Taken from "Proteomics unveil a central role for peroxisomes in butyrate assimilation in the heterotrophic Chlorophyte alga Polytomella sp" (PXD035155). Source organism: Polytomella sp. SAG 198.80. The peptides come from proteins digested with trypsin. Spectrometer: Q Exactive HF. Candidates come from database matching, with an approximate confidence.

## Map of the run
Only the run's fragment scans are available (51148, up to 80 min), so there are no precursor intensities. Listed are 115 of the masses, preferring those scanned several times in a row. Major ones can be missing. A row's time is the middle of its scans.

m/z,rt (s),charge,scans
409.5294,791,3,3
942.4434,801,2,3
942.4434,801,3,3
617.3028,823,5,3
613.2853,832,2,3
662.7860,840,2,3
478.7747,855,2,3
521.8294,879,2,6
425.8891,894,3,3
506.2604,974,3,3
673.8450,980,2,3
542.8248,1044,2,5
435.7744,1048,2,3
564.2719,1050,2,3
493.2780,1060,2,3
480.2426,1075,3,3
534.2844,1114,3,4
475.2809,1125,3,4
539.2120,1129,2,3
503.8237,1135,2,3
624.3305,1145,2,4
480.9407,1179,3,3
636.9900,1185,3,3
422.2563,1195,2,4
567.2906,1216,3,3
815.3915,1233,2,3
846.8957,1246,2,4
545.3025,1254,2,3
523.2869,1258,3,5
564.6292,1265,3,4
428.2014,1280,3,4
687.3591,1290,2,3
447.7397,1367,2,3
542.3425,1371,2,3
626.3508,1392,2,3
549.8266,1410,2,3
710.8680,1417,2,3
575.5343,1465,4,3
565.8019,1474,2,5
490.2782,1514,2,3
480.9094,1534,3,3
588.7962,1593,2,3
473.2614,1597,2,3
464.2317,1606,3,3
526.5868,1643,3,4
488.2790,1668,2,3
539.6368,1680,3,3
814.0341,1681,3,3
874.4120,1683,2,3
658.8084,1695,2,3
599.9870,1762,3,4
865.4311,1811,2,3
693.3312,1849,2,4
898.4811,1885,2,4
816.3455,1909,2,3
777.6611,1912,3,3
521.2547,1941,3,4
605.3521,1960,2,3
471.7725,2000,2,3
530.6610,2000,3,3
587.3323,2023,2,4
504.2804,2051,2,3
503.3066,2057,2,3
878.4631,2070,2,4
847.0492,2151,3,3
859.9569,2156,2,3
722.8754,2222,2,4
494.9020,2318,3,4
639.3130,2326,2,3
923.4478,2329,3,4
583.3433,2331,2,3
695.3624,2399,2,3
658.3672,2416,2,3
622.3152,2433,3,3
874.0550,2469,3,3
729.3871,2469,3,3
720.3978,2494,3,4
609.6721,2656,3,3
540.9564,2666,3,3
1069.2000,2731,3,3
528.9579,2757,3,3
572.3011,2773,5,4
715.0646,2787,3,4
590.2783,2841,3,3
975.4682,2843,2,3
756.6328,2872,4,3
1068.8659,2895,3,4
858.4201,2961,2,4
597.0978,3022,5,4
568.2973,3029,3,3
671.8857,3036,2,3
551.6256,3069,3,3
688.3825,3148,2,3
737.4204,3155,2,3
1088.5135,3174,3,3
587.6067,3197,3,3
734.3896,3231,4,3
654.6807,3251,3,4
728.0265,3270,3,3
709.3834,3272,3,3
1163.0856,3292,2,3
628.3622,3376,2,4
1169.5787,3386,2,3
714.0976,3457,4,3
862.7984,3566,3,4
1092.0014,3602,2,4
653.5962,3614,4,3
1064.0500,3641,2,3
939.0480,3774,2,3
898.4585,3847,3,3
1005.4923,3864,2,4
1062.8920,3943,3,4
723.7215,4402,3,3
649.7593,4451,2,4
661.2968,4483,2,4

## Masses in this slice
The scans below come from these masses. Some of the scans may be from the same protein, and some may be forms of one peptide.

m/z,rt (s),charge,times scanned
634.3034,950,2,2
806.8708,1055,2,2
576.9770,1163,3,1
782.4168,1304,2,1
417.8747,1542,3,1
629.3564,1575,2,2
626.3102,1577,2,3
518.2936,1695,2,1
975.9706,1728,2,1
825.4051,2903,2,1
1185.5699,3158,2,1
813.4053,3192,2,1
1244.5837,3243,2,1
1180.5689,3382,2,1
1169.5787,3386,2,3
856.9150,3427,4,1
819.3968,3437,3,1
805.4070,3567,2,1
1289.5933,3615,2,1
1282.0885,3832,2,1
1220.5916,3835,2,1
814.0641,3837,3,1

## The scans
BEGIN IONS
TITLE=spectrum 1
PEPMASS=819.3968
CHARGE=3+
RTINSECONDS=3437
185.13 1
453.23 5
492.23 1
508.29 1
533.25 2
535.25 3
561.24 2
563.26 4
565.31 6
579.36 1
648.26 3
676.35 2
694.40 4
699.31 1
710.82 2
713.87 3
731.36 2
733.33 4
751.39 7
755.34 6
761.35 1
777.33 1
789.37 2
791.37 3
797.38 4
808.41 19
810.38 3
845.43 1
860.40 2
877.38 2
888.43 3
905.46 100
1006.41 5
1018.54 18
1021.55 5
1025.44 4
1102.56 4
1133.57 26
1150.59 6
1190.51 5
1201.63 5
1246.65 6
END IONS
Leading candidate: LAAC[+57.0215]FLDSM[+15.9949]ANLDLPGWGYGIR, 0.99
Protein: Alpha-1,4 glucan phosphorylase (PPAR00522_LOCUS10682, A0A7S0V133, Polytomella parva)
Explained peaks:
185.13	b(2)
453.23	y(8)^2+
492.23	int AC[+57.0215]FL
508.29	y(4)
563.26	b(5)
565.31	y(5)
676.35	b(6)
751.39	y(6)
791.37	b(7)
808.41	y(7)
860.40	b(8)-H2O
888.43	y(8)-NH3
905.46	y(8)
1018.54	y(9)
1025.44	b(9)
1133.57	y(10)
1246.65	y(11)

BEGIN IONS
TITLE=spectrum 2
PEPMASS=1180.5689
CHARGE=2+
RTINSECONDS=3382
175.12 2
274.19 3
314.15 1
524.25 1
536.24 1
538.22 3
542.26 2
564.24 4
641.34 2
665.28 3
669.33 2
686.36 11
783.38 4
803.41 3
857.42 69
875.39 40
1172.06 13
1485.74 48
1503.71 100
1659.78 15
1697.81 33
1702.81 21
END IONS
Leading candidate: GQQVEVPDIWLTDGNPWEVR plus a sodium ion in place of a proton (+21.982 Da), site not determined, 0.40 / anything else, 0.60
Protein: Alpha-1,4 glucan phosphorylase (PPAR00522_LOCUS10682, A0A7S0V133, Polytomella parva), if the peptide is right
Explained peaks:
175.12	y(1)
274.19	y(2)
314.15	b(3)
564.24	b(5)
669.33	y(5)-NH3
686.36	y(5)
783.38	y(6)-NH3
857.42	y(7)
875.39	b(8)
1172.06	precursor-NH3^2+
1485.74	y(12)
1503.71	b(13)
1697.81	y(14)

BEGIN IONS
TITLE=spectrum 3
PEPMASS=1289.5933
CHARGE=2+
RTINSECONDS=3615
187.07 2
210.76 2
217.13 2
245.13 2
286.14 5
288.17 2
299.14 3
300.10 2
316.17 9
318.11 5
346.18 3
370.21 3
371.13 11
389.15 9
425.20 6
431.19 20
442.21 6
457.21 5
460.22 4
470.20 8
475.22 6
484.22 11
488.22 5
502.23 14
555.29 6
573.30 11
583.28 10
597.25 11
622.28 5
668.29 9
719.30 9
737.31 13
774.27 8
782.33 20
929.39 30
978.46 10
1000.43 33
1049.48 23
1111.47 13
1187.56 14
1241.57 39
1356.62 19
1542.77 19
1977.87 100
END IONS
Leading candidate: LW[+15.9949]DAVPFTEFDLQAFNAGDYDK, 0.75 / anything else, 0.25
Protein: Alpha-1,4 glucan phosphorylase (PPAR00522_LOCUS10682, A0A7S0V133, Polytomella parva), if the peptide is right
Explained peaks:
187.07	int DA
217.13	int PF-CO
245.13	int PF
286.14	int DAV
288.17	a(2)
316.17	b(2)
318.11	int W[+15.9949]D
346.18	int PFT
389.15	int W[+15.9949]DA
425.20	y(3)
431.19	b(3)
484.22	b(4)-H2O
502.23	b(4)
583.28	b(5)-H2O
597.25	y(5)
622.28	int PFTEF
668.29	y(6)
737.31	int PFTEFD
782.33	y(7)
929.39	y(8)
1000.43	y(9)
1111.47	y(10)-NH3
1241.57	y(11)
1356.62	y(12)
1977.87	y(17)

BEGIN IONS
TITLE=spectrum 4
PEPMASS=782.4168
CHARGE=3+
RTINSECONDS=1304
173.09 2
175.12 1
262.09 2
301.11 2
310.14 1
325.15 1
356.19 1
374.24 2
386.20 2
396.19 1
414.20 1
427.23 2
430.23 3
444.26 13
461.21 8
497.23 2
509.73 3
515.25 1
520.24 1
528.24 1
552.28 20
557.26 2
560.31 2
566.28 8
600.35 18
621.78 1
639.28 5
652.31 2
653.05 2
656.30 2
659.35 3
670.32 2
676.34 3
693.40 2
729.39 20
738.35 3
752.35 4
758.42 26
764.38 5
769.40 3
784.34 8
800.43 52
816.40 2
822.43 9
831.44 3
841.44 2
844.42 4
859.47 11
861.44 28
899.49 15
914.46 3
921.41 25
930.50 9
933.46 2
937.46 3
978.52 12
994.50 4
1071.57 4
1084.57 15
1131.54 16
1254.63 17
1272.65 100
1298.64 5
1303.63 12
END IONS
Leading candidate: VKAVAYDNPIPGSTATPTTGNLR picked at isotope +2, 0.90
Protein: Alpha-1,4 glucan phosphorylase (PPAR00522_LOCUS10682, A0A7S0V133, Polytomella parva)
Explained peaks:
173.09	int TA
175.12	y(1)
386.20	int TGNL
414.20	int PGSTA
560.31	y(5)
729.39	b(7)-H2O
758.42	y(7)
844.42	b(8)-NH3
859.47	y(8)
861.44	b(8)
930.50	y(9)
1071.57	b(10)
1254.63	y(13)-H2O
1272.65	y(13)

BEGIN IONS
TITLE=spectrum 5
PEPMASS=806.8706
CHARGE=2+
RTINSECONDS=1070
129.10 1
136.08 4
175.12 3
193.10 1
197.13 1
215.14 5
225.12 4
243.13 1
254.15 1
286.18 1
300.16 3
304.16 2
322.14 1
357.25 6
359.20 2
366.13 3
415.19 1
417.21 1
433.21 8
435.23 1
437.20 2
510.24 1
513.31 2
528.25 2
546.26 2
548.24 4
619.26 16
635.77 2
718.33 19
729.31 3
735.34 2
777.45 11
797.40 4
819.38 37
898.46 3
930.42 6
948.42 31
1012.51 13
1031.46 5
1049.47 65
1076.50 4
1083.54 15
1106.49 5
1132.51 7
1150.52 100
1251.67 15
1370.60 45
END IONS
Leading candidate: ELGYTTETVADEER, 0.99
Protein: Alpha-1,4 glucan phosphorylase (PPAR00522_LOCUS10682, A0A7S0V133, Polytomella parva)
Explained peaks:
136.08	immonium Y
175.12	y(1)
215.14	a(2)
225.12	b(2)-H2O
243.13	b(2)
300.16	b(3)
304.16	y(2)
322.14	int GYT
415.19	int VADE
433.21	y(3)
435.23	int LGYT
546.26	b(5)-H2O
548.24	y(4)
619.26	y(5)
718.33	y(6)
819.38	y(7)
930.42	y(8)-H2O
948.42	y(8)
1031.46	y(9)-H2O
1049.47	y(9)
1132.51	y(10)-H2O
1150.52	y(10)
1370.60	y(12)

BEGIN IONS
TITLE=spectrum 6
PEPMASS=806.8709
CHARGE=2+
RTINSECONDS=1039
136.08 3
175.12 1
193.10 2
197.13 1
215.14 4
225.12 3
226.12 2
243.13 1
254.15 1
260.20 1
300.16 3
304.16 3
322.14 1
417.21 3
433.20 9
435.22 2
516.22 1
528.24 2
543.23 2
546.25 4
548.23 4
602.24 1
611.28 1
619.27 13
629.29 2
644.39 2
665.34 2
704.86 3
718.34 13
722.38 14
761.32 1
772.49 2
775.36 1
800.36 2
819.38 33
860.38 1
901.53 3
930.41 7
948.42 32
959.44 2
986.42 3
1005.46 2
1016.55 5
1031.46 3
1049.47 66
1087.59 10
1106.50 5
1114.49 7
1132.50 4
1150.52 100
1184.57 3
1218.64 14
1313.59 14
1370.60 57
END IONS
Same precursor as scan 5. Recurring here: that scan's y(4), y(5), y(6), y(7), y(8), y(9), y(10) and y(12).
Leading candidate: ELGYTTETVADEER, 0.99
Protein: Alpha-1,4 glucan phosphorylase (PPAR00522_LOCUS10682, A0A7S0V133, Polytomella parva)
Explained peaks:
136.08	immonium Y
175.12	y(1)
215.14	a(2)
225.12	b(2)-H2O
243.13	b(2)
300.16	b(3)
304.16	y(2)
322.14	int GYT
433.20	y(3)
435.22	int LGYT
546.25	b(5)-H2O
548.23	y(4)
602.24	y(5)-NH3
619.27	y(5)
718.34	y(6)
819.38	y(7)
930.41	y(8)-H2O
948.42	y(8)
1031.46	y(9)-H2O
1049.47	y(9)
1132.50	y(10)-H2O
1150.52	y(10)
1313.59	y(11)
1370.60	y(12)

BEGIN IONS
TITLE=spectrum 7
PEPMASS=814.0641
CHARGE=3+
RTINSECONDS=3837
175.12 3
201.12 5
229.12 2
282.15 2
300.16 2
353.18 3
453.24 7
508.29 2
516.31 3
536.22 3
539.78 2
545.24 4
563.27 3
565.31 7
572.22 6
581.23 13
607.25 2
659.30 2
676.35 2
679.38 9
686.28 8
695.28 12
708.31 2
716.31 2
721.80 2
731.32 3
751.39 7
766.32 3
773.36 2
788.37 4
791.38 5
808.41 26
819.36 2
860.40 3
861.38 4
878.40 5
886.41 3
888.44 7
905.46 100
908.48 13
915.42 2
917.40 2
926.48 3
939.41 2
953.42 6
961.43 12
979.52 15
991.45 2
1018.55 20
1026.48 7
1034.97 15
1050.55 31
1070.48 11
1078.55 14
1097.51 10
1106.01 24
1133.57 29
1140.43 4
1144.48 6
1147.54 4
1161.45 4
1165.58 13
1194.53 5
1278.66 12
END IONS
Against scan 1, this peptide measures about 16.00 Da lighter. Shared peaks include scan 1's y(4), y(5), y(6), y(7), y(8), y(8)^2+, y(9) and y(10).
Leading candidate: LAAC[+57.0215]FLDSMANLDLPGWGYGIR, 0.99
Protein: Alpha-1,4 glucan phosphorylase (PPAR00522_LOCUS10682, A0A7S0V133, Polytomella parva)
Explained peaks:
175.12	y(1)
201.12	int LD-CO
229.12	int LD
453.24	y(8)^2+
508.29	y(4)
536.22	int C[+57.0215]FLD
563.27	b(5)
565.31	y(5)
676.35	b(6)
751.39	y(6)
773.36	b(7)-H2O
791.38	b(7)
808.41	y(7)
860.40	b(8)-H2O
878.40	b(8)
888.44	y(8)-NH3
905.46	y(8)
991.45	b(9)-H2O
1018.55	y(9)
1133.57	y(10)
1194.53	b(11)

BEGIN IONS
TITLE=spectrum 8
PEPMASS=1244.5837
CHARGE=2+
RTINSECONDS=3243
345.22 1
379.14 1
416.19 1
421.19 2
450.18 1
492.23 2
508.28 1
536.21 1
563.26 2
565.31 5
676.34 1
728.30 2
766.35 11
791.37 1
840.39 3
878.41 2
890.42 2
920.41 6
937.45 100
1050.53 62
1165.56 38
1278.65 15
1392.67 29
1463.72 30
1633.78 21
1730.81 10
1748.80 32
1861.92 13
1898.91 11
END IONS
Against scan 1, this peptide measures about 31.98 Da heavier. Recurring here: that scan's b(5), b(6), b(7), y(4) and y(5). Moved by the same mass: scan 1's y(7) to 840.39, y(8) to 937.45, y(9) to 1050.53, y(10) to 1165.56, y(11) to 1278.65.
Leading candidate: LAAC[+57.0215]FLDSM[+15.9949]ANLDLPGW[+31.9898]GYGIR, 0.90
Protein: Alpha-1,4 glucan phosphorylase (PPAR00522_LOCUS10682, A0A7S0V133, Polytomella parva)
Explained peaks:
345.22	y(3)
379.14	int AC[+57.0215]F
416.19	b(4)
421.19	int C[+57.0215]FL
450.18	int AAC[+57.0215]F
492.23	int AC[+57.0215]FL
508.28	y(4)
563.26	b(5)
565.31	y(5)
676.34	b(6)
766.35	y(6)-NH3
791.37	b(7)
840.39	y(7)
878.41	b(8)
920.41	y(8)-NH3
937.45	y(8)
1050.53	y(9)
1165.56	y(10)
1278.65	y(11)
1392.67	y(12)
1463.72	y(13)

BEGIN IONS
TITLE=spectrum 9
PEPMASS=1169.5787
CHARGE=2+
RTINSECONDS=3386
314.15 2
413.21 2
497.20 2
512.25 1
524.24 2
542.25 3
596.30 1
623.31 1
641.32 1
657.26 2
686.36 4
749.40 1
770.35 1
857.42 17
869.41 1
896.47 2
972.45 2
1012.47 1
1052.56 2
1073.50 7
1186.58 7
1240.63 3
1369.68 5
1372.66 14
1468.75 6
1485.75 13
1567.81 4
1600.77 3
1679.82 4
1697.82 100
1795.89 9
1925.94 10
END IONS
Leading candidate: GQQVEVPDIWLTDGNPWEVR, 0.99
Protein: Alpha-1,4 glucan phosphorylase (PPAR00522_LOCUS10682, A0A7S0V133, Polytomella parva)
Explained peaks:
314.15	b(3)
413.21	b(4)
524.24	b(5)-H2O
542.25	b(5)
623.31	b(6)-H2O
641.32	b(6)
686.36	y(5)
857.42	y(7)
972.45	y(8)
1073.50	y(9)
1186.58	y(10)
1372.66	y(11)
1485.75	y(12)
1600.77	y(13)
1679.82	y(14)-H2O
1697.82	y(14)
1925.94	y(16)

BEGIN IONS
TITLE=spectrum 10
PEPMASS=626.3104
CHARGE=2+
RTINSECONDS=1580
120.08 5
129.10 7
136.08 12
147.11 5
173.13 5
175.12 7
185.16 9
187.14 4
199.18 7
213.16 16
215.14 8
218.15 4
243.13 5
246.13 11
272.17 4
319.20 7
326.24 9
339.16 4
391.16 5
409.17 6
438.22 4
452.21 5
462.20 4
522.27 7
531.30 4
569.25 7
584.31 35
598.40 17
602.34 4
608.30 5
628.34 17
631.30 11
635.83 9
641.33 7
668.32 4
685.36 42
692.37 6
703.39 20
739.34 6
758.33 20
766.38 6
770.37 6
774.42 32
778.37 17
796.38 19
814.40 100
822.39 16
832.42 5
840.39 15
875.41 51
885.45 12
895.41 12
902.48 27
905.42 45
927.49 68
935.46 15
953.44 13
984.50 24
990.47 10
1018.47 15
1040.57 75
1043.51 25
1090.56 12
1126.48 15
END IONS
Leading candidate: DAYQATAWAVR, 0.90
Protein: Alpha-1,4 glucan phosphorylase (PPAR00522_LOCUS10682, A0A7S0V133, Polytomella parva)
Explained peaks:
136.08	immonium Y
175.12	y(1)
531.30	y(4)
602.34	y(5)
703.39	y(6)
774.42	y(7)
885.45	y(8)-NH3
902.48	y(8)

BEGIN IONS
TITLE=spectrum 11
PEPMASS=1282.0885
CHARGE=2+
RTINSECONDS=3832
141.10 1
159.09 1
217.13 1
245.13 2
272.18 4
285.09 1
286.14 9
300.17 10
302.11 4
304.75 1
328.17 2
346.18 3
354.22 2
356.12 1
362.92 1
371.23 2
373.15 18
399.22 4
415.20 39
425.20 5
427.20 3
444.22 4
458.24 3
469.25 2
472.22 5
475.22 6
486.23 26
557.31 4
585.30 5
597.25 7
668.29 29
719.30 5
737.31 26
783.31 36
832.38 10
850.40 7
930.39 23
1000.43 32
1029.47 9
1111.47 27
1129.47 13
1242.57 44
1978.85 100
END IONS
Leading candidate: LWDAVPFTEFDLQAFN[+0.9840]AGDYDK, 0.98
Protein: Alpha-1,4 glucan phosphorylase (PPAR00522_LOCUS10682, A0A7S0V133, Polytomella parva)
Explained peaks:
159.09	immonium W
217.13	int PF-CO
245.13	int PF
272.18	a(2)
286.14	int DAV
300.17	b(2)
302.11	int WD
328.17	int PFT-H2O
346.18	int PFT
373.15	int WDA
415.20	b(3)
425.20	y(3)
458.24	a(4)
472.22	int WDAV
475.22	int PFTE
486.23	b(4)
557.31	a(5)
585.30	b(5)
597.25	y(5)
668.29	y(6)
737.31	int PFTEFD
783.31	y(7)
930.39	y(8)
1111.47	y(10)-H2O
1129.47	y(10)
1242.57	y(11)
1978.85	y(17)

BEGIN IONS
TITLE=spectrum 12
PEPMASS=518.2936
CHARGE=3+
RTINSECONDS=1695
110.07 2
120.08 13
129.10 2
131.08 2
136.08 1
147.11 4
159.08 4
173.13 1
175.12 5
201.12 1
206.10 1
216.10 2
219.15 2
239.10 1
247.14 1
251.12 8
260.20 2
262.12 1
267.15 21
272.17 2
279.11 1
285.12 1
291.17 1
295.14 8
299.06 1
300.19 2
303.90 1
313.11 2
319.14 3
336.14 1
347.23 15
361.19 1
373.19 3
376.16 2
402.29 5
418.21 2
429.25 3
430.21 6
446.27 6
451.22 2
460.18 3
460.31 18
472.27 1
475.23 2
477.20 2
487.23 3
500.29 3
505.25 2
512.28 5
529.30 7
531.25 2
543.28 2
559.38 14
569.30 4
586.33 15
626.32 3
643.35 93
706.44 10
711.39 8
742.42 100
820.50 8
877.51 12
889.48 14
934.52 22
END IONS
Leading candidate: no peptide assigned

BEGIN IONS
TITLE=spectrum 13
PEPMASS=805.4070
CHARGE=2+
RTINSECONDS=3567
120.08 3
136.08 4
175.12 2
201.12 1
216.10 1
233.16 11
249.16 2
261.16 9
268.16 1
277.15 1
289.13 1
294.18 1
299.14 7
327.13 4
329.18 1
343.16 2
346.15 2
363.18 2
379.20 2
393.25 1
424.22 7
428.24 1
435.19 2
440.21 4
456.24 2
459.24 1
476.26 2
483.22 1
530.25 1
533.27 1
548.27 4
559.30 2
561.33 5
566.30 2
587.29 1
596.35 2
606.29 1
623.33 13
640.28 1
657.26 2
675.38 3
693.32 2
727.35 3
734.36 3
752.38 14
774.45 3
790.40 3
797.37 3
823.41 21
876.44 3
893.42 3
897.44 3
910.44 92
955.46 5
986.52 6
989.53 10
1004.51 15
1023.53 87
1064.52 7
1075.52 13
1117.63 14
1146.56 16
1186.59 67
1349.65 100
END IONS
Leading candidate: FIYYLSAEFLMGR, 0.99
Protein: Alpha-1,4 glucan phosphorylase (PPAR00522_LOCUS10682, A0A7S0V133, Polytomella parva)
Explained peaks:
120.08	immonium F
136.08	immonium Y
175.12	y(1)
201.12	int LS
233.16	a(2)
249.16	int IY-CO
261.16	b(2)
277.15	int IY
299.14	int YY-CO
327.13	int YY
346.15	y(3)-NH3
363.18	y(3)
424.22	b(3)
435.19	int SAEF
459.24	y(4)-NH3
476.26	y(4)
587.29	b(4)
623.33	y(5)
734.36	y(6)-H2O
752.38	y(6)
823.41	y(7)
893.42	y(8)-NH3
910.44	y(8)
1023.53	y(9)
1186.59	y(10)
1349.65	y(11)

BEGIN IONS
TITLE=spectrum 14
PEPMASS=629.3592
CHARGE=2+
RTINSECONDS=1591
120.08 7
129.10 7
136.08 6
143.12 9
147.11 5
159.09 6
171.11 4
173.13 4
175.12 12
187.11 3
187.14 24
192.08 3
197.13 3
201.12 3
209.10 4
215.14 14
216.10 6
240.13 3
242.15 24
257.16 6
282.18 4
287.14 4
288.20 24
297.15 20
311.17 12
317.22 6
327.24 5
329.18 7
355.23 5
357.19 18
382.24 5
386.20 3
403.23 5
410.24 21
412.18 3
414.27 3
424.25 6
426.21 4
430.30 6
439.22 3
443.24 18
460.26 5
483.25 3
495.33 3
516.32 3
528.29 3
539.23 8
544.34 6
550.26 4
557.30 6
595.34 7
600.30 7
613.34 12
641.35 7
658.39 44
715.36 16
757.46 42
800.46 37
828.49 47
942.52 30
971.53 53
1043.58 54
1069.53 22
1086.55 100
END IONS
Leading candidate: TLTNAVNNLGLK, 0.99
Protein: Alpha-1,4 glucan phosphorylase (PPAR00522_LOCUS10682, A0A7S0V133, Polytomella parva)
Explained peaks:
129.10	y(1)-H2O
147.11	y(1)
187.14	a(2)
197.13	b(2)-H2O
215.14	b(2)
287.14	int TNA
311.17	int LTN-H2O
317.22	y(3)
329.18	int LTN
386.20	int TNAV
430.30	y(4)
544.34	y(5)
658.39	y(6)
757.46	y(7)
828.49	y(8)
942.52	y(9)
1043.58	y(10)

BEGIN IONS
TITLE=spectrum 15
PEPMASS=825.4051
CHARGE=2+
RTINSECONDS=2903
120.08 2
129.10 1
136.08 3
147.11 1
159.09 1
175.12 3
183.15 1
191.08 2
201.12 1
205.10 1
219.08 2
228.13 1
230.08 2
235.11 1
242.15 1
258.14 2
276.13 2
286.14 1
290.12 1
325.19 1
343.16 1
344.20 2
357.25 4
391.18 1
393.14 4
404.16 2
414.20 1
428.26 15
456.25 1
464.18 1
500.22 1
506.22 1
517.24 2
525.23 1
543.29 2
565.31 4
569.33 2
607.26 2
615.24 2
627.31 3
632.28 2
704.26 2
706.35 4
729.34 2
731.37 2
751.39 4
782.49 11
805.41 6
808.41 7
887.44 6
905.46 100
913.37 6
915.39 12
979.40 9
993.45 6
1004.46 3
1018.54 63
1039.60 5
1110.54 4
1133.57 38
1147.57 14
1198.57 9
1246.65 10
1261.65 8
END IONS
Relative to scan 7, this peptide measures about 790.37 Da lighter. Shared peaks include scan 7's y(1), y(5), y(6), y(7), y(8), y(9) and y(10). Moved by the same mass: that scan's b(11) to 404.16 (b(4) here).
Leading candidate: SMANLDLPGWGYGIR, 0.99
Protein: Alpha-1,4 glucan phosphorylase (PPAR00522_LOCUS10682, A0A7S0V133, Polytomella parva)
Explained peaks:
136.08	immonium Y
159.09	immonium W
175.12	y(1)
191.08	a(2)
219.08	b(2)
228.13	int NL
290.12	b(3)
343.16	int NLD
404.16	b(4)
414.20	int ANLD
500.22	b(5)-NH3
517.24	b(5)
565.31	y(5)
615.24	b(6)-NH3
632.28	b(6)
751.39	y(6)
808.41	y(7)
905.46	y(8)
1018.54	y(9)
1133.57	y(10)
1246.65	y(11)

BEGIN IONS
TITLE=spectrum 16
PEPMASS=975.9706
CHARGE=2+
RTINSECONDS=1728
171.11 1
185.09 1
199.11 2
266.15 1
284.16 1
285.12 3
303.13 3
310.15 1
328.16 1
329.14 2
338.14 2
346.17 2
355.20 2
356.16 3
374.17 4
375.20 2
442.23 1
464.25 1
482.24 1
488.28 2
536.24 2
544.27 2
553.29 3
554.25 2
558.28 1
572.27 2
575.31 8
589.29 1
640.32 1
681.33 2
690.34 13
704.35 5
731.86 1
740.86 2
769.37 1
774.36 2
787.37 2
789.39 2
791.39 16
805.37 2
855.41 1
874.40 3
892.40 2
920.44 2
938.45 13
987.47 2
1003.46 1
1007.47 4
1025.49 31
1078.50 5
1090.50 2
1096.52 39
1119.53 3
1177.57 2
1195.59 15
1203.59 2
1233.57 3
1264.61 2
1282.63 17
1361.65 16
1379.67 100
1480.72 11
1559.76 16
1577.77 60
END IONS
Leading candidate: ASSGAPTPSVASFSESLNNK, 0.99
Protein: Alpha-1,4 glucan phosphorylase (PPAR00522_LOCUS10682, A0A7S0V133, Polytomella parva)
Explained peaks:
171.11	int VA
185.09	int PS
199.11	int PT
266.15	int PSV-H2O
284.16	int PSV
285.12	b(4)-H2O
303.13	b(4)
346.17	a(5)
355.20	int PSVA
356.16	b(5)-H2O
374.17	b(5)
442.23	int PSVAS
488.28	y(4)
544.27	a(7)
558.28	y(5)-NH3
572.27	b(7)
575.31	y(5)
589.29	y(11)-H2O^2+
681.33	y(13)-H2O^2+
690.34	y(13)^2+
704.35	y(6)
731.86	y(14)-H2O^2+
740.86	y(14)^2+
774.36	y(7)-NH3
789.39	y(15)^2+
791.39	y(7)
855.41	b(10)
920.44	y(8)-H2O
938.45	y(8)
1007.47	y(9)-H2O
1025.49	y(9)
1078.50	y(10)-H2O
1096.52	y(10)
1195.59	y(11)
1264.61	y(12)-H2O
1282.63	y(12)
1361.65	y(13)-H2O
1379.67	y(13)
1480.72	y(14)
1559.76	y(15)-H2O
1577.77	y(15)

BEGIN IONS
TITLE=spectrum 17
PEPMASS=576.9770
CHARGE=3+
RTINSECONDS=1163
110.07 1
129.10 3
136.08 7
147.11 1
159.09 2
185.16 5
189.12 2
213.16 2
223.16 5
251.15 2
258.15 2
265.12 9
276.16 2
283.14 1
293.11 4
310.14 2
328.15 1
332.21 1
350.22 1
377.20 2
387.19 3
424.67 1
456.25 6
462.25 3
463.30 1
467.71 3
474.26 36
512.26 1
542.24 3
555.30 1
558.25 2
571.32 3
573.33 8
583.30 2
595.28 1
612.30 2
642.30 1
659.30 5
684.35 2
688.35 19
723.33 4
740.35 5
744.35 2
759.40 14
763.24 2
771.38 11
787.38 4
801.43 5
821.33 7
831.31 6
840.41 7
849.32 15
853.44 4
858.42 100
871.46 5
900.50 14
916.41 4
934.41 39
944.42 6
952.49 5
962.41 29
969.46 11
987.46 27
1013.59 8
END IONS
Leading candidate: IVNGKEETVWVPTEK, 0.99
Protein: Alpha-1,4 glucan phosphorylase (PPAR00522_LOCUS10682, A0A7S0V133, Polytomella parva)
Explained peaks:
129.10	y(1)-H2O
147.11	y(1)
159.09	immonium W
185.16	a(2)
213.16	b(2)
258.15	y(2)-H2O
276.16	y(2)
377.20	y(3)
456.25	y(4)-H2O
474.26	y(4)
573.33	y(5)
759.40	y(6)
853.44	b(8)-H2O

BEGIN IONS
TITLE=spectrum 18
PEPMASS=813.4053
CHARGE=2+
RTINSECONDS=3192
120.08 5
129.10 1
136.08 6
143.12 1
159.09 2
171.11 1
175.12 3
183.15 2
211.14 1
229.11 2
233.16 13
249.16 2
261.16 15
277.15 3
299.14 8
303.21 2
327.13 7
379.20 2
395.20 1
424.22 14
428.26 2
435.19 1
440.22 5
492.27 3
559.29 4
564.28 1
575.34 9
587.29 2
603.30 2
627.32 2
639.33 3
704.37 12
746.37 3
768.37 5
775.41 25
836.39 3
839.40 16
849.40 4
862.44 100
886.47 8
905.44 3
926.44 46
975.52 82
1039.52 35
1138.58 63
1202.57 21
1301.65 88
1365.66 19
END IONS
Relative to scan 13, the neutral mass is about 16.00 Da heavier. The peaks in common include that scan's b(2), b(3), b(4) and y(1). Shifted by that mass: that scan's y(5) to 639.33, y(6) to 768.37, y(7) to 839.40, y(8) to 926.44, y(9) to 1039.52.
Leading candidate: FIYYLSAEFLM[+15.9949]GR, 0.99
Protein: Alpha-1,4 glucan phosphorylase (PPAR00522_LOCUS10682, A0A7S0V133, Polytomella parva)
Explained peaks:
120.08	immonium F
136.08	immonium Y
175.12	y(1)
233.16	a(2)
261.16	b(2)
424.22	b(3)
428.26	y(4)-CH4SO
435.19	int SAEF
440.22	int IYY
587.29	b(4)
639.33	y(5)
768.37	y(6)
775.41	y(7)-CH4SO
839.40	y(7)
862.44	y(8)-CH4SO
926.44	y(8)
975.52	y(9)-CH4SO
1039.52	y(9)
1138.58	y(10)-CH4SO
1202.57	y(10)
1301.65	y(11)-CH4SO
1365.66	y(11)

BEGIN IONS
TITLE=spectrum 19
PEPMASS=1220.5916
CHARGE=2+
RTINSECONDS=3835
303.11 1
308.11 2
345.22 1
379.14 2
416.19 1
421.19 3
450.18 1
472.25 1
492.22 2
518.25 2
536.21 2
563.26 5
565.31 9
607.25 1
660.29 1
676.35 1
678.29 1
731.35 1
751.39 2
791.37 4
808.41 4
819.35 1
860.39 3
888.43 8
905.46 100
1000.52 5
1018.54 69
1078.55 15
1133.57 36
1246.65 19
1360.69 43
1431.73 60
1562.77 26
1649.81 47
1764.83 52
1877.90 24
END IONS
Same neutral mass as scan 7, in a different charge state and at about the same time. Shared peaks include scan 7's b(6), b(7), y(5), y(6), y(7), y(8), y(9) and y(10).
Leading candidate: LAAC[+57.0215]FLDSMANLDLPGWGYGIR, 0.99
Protein: Alpha-1,4 glucan phosphorylase (PPAR00522_LOCUS10682, A0A7S0V133, Polytomella parva)
Explained peaks:
303.11	int AAC[+57.0215]
308.11	int C[+57.0215]F
345.22	y(3)
379.14	int AC[+57.0215]F
416.19	b(4)
421.19	int C[+57.0215]FL
450.18	int AAC[+57.0215]F
492.22	int AC[+57.0215]FL
563.26	b(5)
565.31	y(5)
676.35	b(6)
751.39	y(6)
791.37	b(7)
808.41	y(7)
860.39	b(8)-H2O
888.43	y(8)-NH3
905.46	y(8)
1018.54	y(9)
1133.57	y(10)
1246.65	y(11)
1360.69	y(12)
1431.73	y(13)
1562.77	y(14)
1649.81	y(15)
1764.83	y(16)
1877.90	y(17)

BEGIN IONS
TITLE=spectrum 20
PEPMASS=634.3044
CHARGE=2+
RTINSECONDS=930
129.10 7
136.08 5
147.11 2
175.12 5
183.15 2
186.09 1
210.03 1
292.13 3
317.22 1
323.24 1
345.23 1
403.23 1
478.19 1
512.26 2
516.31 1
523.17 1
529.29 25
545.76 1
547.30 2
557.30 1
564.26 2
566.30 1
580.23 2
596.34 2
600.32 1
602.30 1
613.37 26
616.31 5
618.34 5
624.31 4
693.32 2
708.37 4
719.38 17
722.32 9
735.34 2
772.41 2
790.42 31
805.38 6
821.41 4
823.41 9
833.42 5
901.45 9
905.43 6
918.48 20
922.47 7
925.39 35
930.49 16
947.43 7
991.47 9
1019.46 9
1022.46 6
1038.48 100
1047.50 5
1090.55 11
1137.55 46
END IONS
Against scan 10, the neutral mass is about 15.99 Da heavier. The peaks in common include that scan's y(1). Shifted by that mass: scan 10's y(4) to 547.30, y(5) to 618.34, y(6) to 719.38, y(7) to 790.42, y(8) to 918.48.
Leading candidate: DAYQATAW[+15.9949]AVR, 0.90
Protein: Alpha-1,4 glucan phosphorylase (PPAR00522_LOCUS10682, A0A7S0V133, Polytomella parva)
Explained peaks:
136.08	immonium Y
175.12	y(1)
345.23	y(3)
478.19	b(4)
529.29	y(4)-H2O
547.30	y(4)
618.34	y(5)
719.38	y(6)
772.41	y(7)-H2O
790.42	y(7)
901.45	y(8)-NH3
918.48	y(8)

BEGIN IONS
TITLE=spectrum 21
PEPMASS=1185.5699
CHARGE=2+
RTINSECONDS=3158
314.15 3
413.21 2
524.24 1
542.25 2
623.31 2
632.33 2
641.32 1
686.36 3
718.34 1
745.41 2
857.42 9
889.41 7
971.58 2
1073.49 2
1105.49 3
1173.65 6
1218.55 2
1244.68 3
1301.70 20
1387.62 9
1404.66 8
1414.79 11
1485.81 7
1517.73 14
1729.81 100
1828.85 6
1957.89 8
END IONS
Against scan 9, this peptide measures about 31.98 Da heavier. Shared peaks include scan 9's b(3), b(4), b(5) and b(6). Moved by the same mass: scan 9's y(5) to 718.34, y(7) to 889.41, y(9) to 1105.49, y(10) to 1218.55, y(11) to 1404.66.
Leading candidate: GQQVEVPDIWLTDGNPW[+31.9898]EVR, 0.70 / GQQVEVPDIW[+31.9898]LTDGNPWEVR, 0.05 / anything else, 0.25
Protein: Alpha-1,4 glucan phosphorylase (PPAR00522_LOCUS10682, A0A7S0V133, Polytomella parva), if the peptide is right
Explained peaks, assuming the first:
314.15	b(3)
413.21	b(4)
524.24	b(5)-H2O
542.25	b(5)
623.31	b(6)-H2O
641.32	b(6)
718.34	y(5)
889.41	y(7)
1105.49	y(9)
1218.55	y(10)
1387.62	y(11)-NH3
1404.66	y(11)
1517.73	y(12)
1729.81	y(14)
1828.85	y(15)
1957.89	y(16)

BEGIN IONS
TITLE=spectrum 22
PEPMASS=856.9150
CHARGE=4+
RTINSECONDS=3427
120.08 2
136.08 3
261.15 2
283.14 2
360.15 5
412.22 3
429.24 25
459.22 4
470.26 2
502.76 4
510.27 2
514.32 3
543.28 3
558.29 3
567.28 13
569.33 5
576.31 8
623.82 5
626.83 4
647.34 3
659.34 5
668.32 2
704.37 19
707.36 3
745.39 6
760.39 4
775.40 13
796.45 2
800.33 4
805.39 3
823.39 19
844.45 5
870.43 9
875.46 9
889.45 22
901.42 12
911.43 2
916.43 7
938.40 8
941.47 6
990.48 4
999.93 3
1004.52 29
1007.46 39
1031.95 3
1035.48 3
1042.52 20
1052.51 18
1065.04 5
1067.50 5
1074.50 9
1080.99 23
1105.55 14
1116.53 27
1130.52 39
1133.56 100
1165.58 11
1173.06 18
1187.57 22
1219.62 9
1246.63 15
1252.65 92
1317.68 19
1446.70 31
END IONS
Leading candidate: no peptide assigned

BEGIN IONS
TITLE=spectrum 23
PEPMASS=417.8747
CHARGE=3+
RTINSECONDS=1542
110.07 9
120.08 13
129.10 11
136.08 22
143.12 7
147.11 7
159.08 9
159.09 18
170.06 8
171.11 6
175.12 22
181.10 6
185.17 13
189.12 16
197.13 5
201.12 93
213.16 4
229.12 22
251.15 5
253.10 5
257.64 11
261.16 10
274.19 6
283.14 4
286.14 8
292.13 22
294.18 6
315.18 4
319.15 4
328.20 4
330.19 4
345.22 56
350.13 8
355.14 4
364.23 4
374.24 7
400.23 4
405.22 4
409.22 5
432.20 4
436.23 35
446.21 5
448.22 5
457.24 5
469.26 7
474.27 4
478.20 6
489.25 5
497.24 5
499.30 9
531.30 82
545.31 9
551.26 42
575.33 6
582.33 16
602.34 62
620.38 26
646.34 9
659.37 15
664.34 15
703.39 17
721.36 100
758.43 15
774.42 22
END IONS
Same neutral mass as scan 10, at another charge. The peaks in common include scan 10's y(1), y(4), y(5), y(6) and y(7).
Leading candidate: DAYQATAWAVR, 0.99
Protein: Alpha-1,4 glucan phosphorylase (PPAR00522_LOCUS10682, A0A7S0V133, Polytomella parva)
Explained peaks:
136.08	immonium Y
159.08	a(2)
159.09	immonium W
175.12	y(1)
257.64	y(4)-NH3^2+
274.19	y(2)
328.20	y(3)-NH3
345.22	y(3)
350.13	b(3)
478.20	b(4)
531.30	y(4)
602.34	y(5)
703.39	y(6)
774.42	y(7)

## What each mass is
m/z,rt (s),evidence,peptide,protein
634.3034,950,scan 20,DAYQATAW[+15.9949]AVR,"Alpha-1,4 glucan phosphorylase (A0A7S0V133)"
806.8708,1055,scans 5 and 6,ELGYTTETVADEER,"Alpha-1,4 glucan phosphorylase (A0A7S0V133)"
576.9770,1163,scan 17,IVNGKEETVWVPTEK,"Alpha-1,4 glucan phosphorylase (A0A7S0V133)"
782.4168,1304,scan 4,VKAVAYDNPIPGSTATPTTGNLR picked at isotope +2,"Alpha-1,4 glucan phosphorylase (A0A7S0V133)"
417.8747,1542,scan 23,DAYQATAWAVR,"Alpha-1,4 glucan phosphorylase (A0A7S0V133)"
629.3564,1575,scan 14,TLTNAVNNLGLK,"Alpha-1,4 glucan phosphorylase (A0A7S0V133)"
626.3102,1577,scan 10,DAYQATAWAVR,"Alpha-1,4 glucan phosphorylase (A0A7S0V133)"
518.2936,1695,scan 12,no label,-
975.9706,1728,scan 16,ASSGAPTPSVASFSESLNNK,"Alpha-1,4 glucan phosphorylase (A0A7S0V133)"
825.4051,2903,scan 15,SMANLDLPGWGYGIR,"Alpha-1,4 glucan phosphorylase (A0A7S0V133)"
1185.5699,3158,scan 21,GQQVEVPDIWLTDGNPW[+31.9898]EVR (uncertain),"Alpha-1,4 glucan phosphorylase (A0A7S0V133), if the peptide is right"
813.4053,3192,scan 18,FIYYLSAEFLM[+15.9949]GR,"Alpha-1,4 glucan phosphorylase (A0A7S0V133)"
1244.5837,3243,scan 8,LAAC[+57.0215]FLDSM[+15.9949]ANLDLPGW[+31.9898]GYGIR,"Alpha-1,4 glucan phosphorylase (A0A7S0V133)"
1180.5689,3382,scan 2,"GQQVEVPDIWLTDGNPWEVR plus a sodium ion in place of a proton (+21.982 Da), site not determined (only a guess)","Alpha-1,4 glucan phosphorylase (A0A7S0V133), if the peptide is right"
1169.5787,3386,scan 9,GQQVEVPDIWLTDGNPWEVR,"Alpha-1,4 glucan phosphorylase (A0A7S0V133)"
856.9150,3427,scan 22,no label,-
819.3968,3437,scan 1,LAAC[+57.0215]FLDSM[+15.9949]ANLDLPGWGYGIR,"Alpha-1,4 glucan phosphorylase (A0A7S0V133)"
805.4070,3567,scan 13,FIYYLSAEFLMGR,"Alpha-1,4 glucan phosphorylase (A0A7S0V133)"
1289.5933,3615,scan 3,LW[+15.9949]DAVPFTEFDLQAFNAGDYDK (uncertain),"Alpha-1,4 glucan phosphorylase (A0A7S0V133), if the peptide is right"
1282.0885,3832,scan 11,LWDAVPFTEFDLQAFN[+0.9840]AGDYDK,"Alpha-1,4 glucan phosphorylase (A0A7S0V133)"
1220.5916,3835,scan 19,LAAC[+57.0215]FLDSMANLDLPGWGYGIR,"Alpha-1,4 glucan phosphorylase (A0A7S0V133)"
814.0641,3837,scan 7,LAAC[+57.0215]FLDSMANLDLPGWGYGIR,"Alpha-1,4 glucan phosphorylase (A0A7S0V133)"

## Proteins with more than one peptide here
- Scans 1, 4, 5, 6, 7, 8, 9, 10, 11, 13, 14, 15, 16, 17, 18, 19, 20 and 23: 11 peptides of Alpha-1,4 glucan phosphorylase (PPAR00522_LOCUS10682, A0A7S0V133, Polytomella parva). These scans cover residues 50-69, 84-94, 115-139, 148-161, 173-194, 208-227 and 245-304 of its 879 residues. Scans 2, 3 and 21 may belong here too.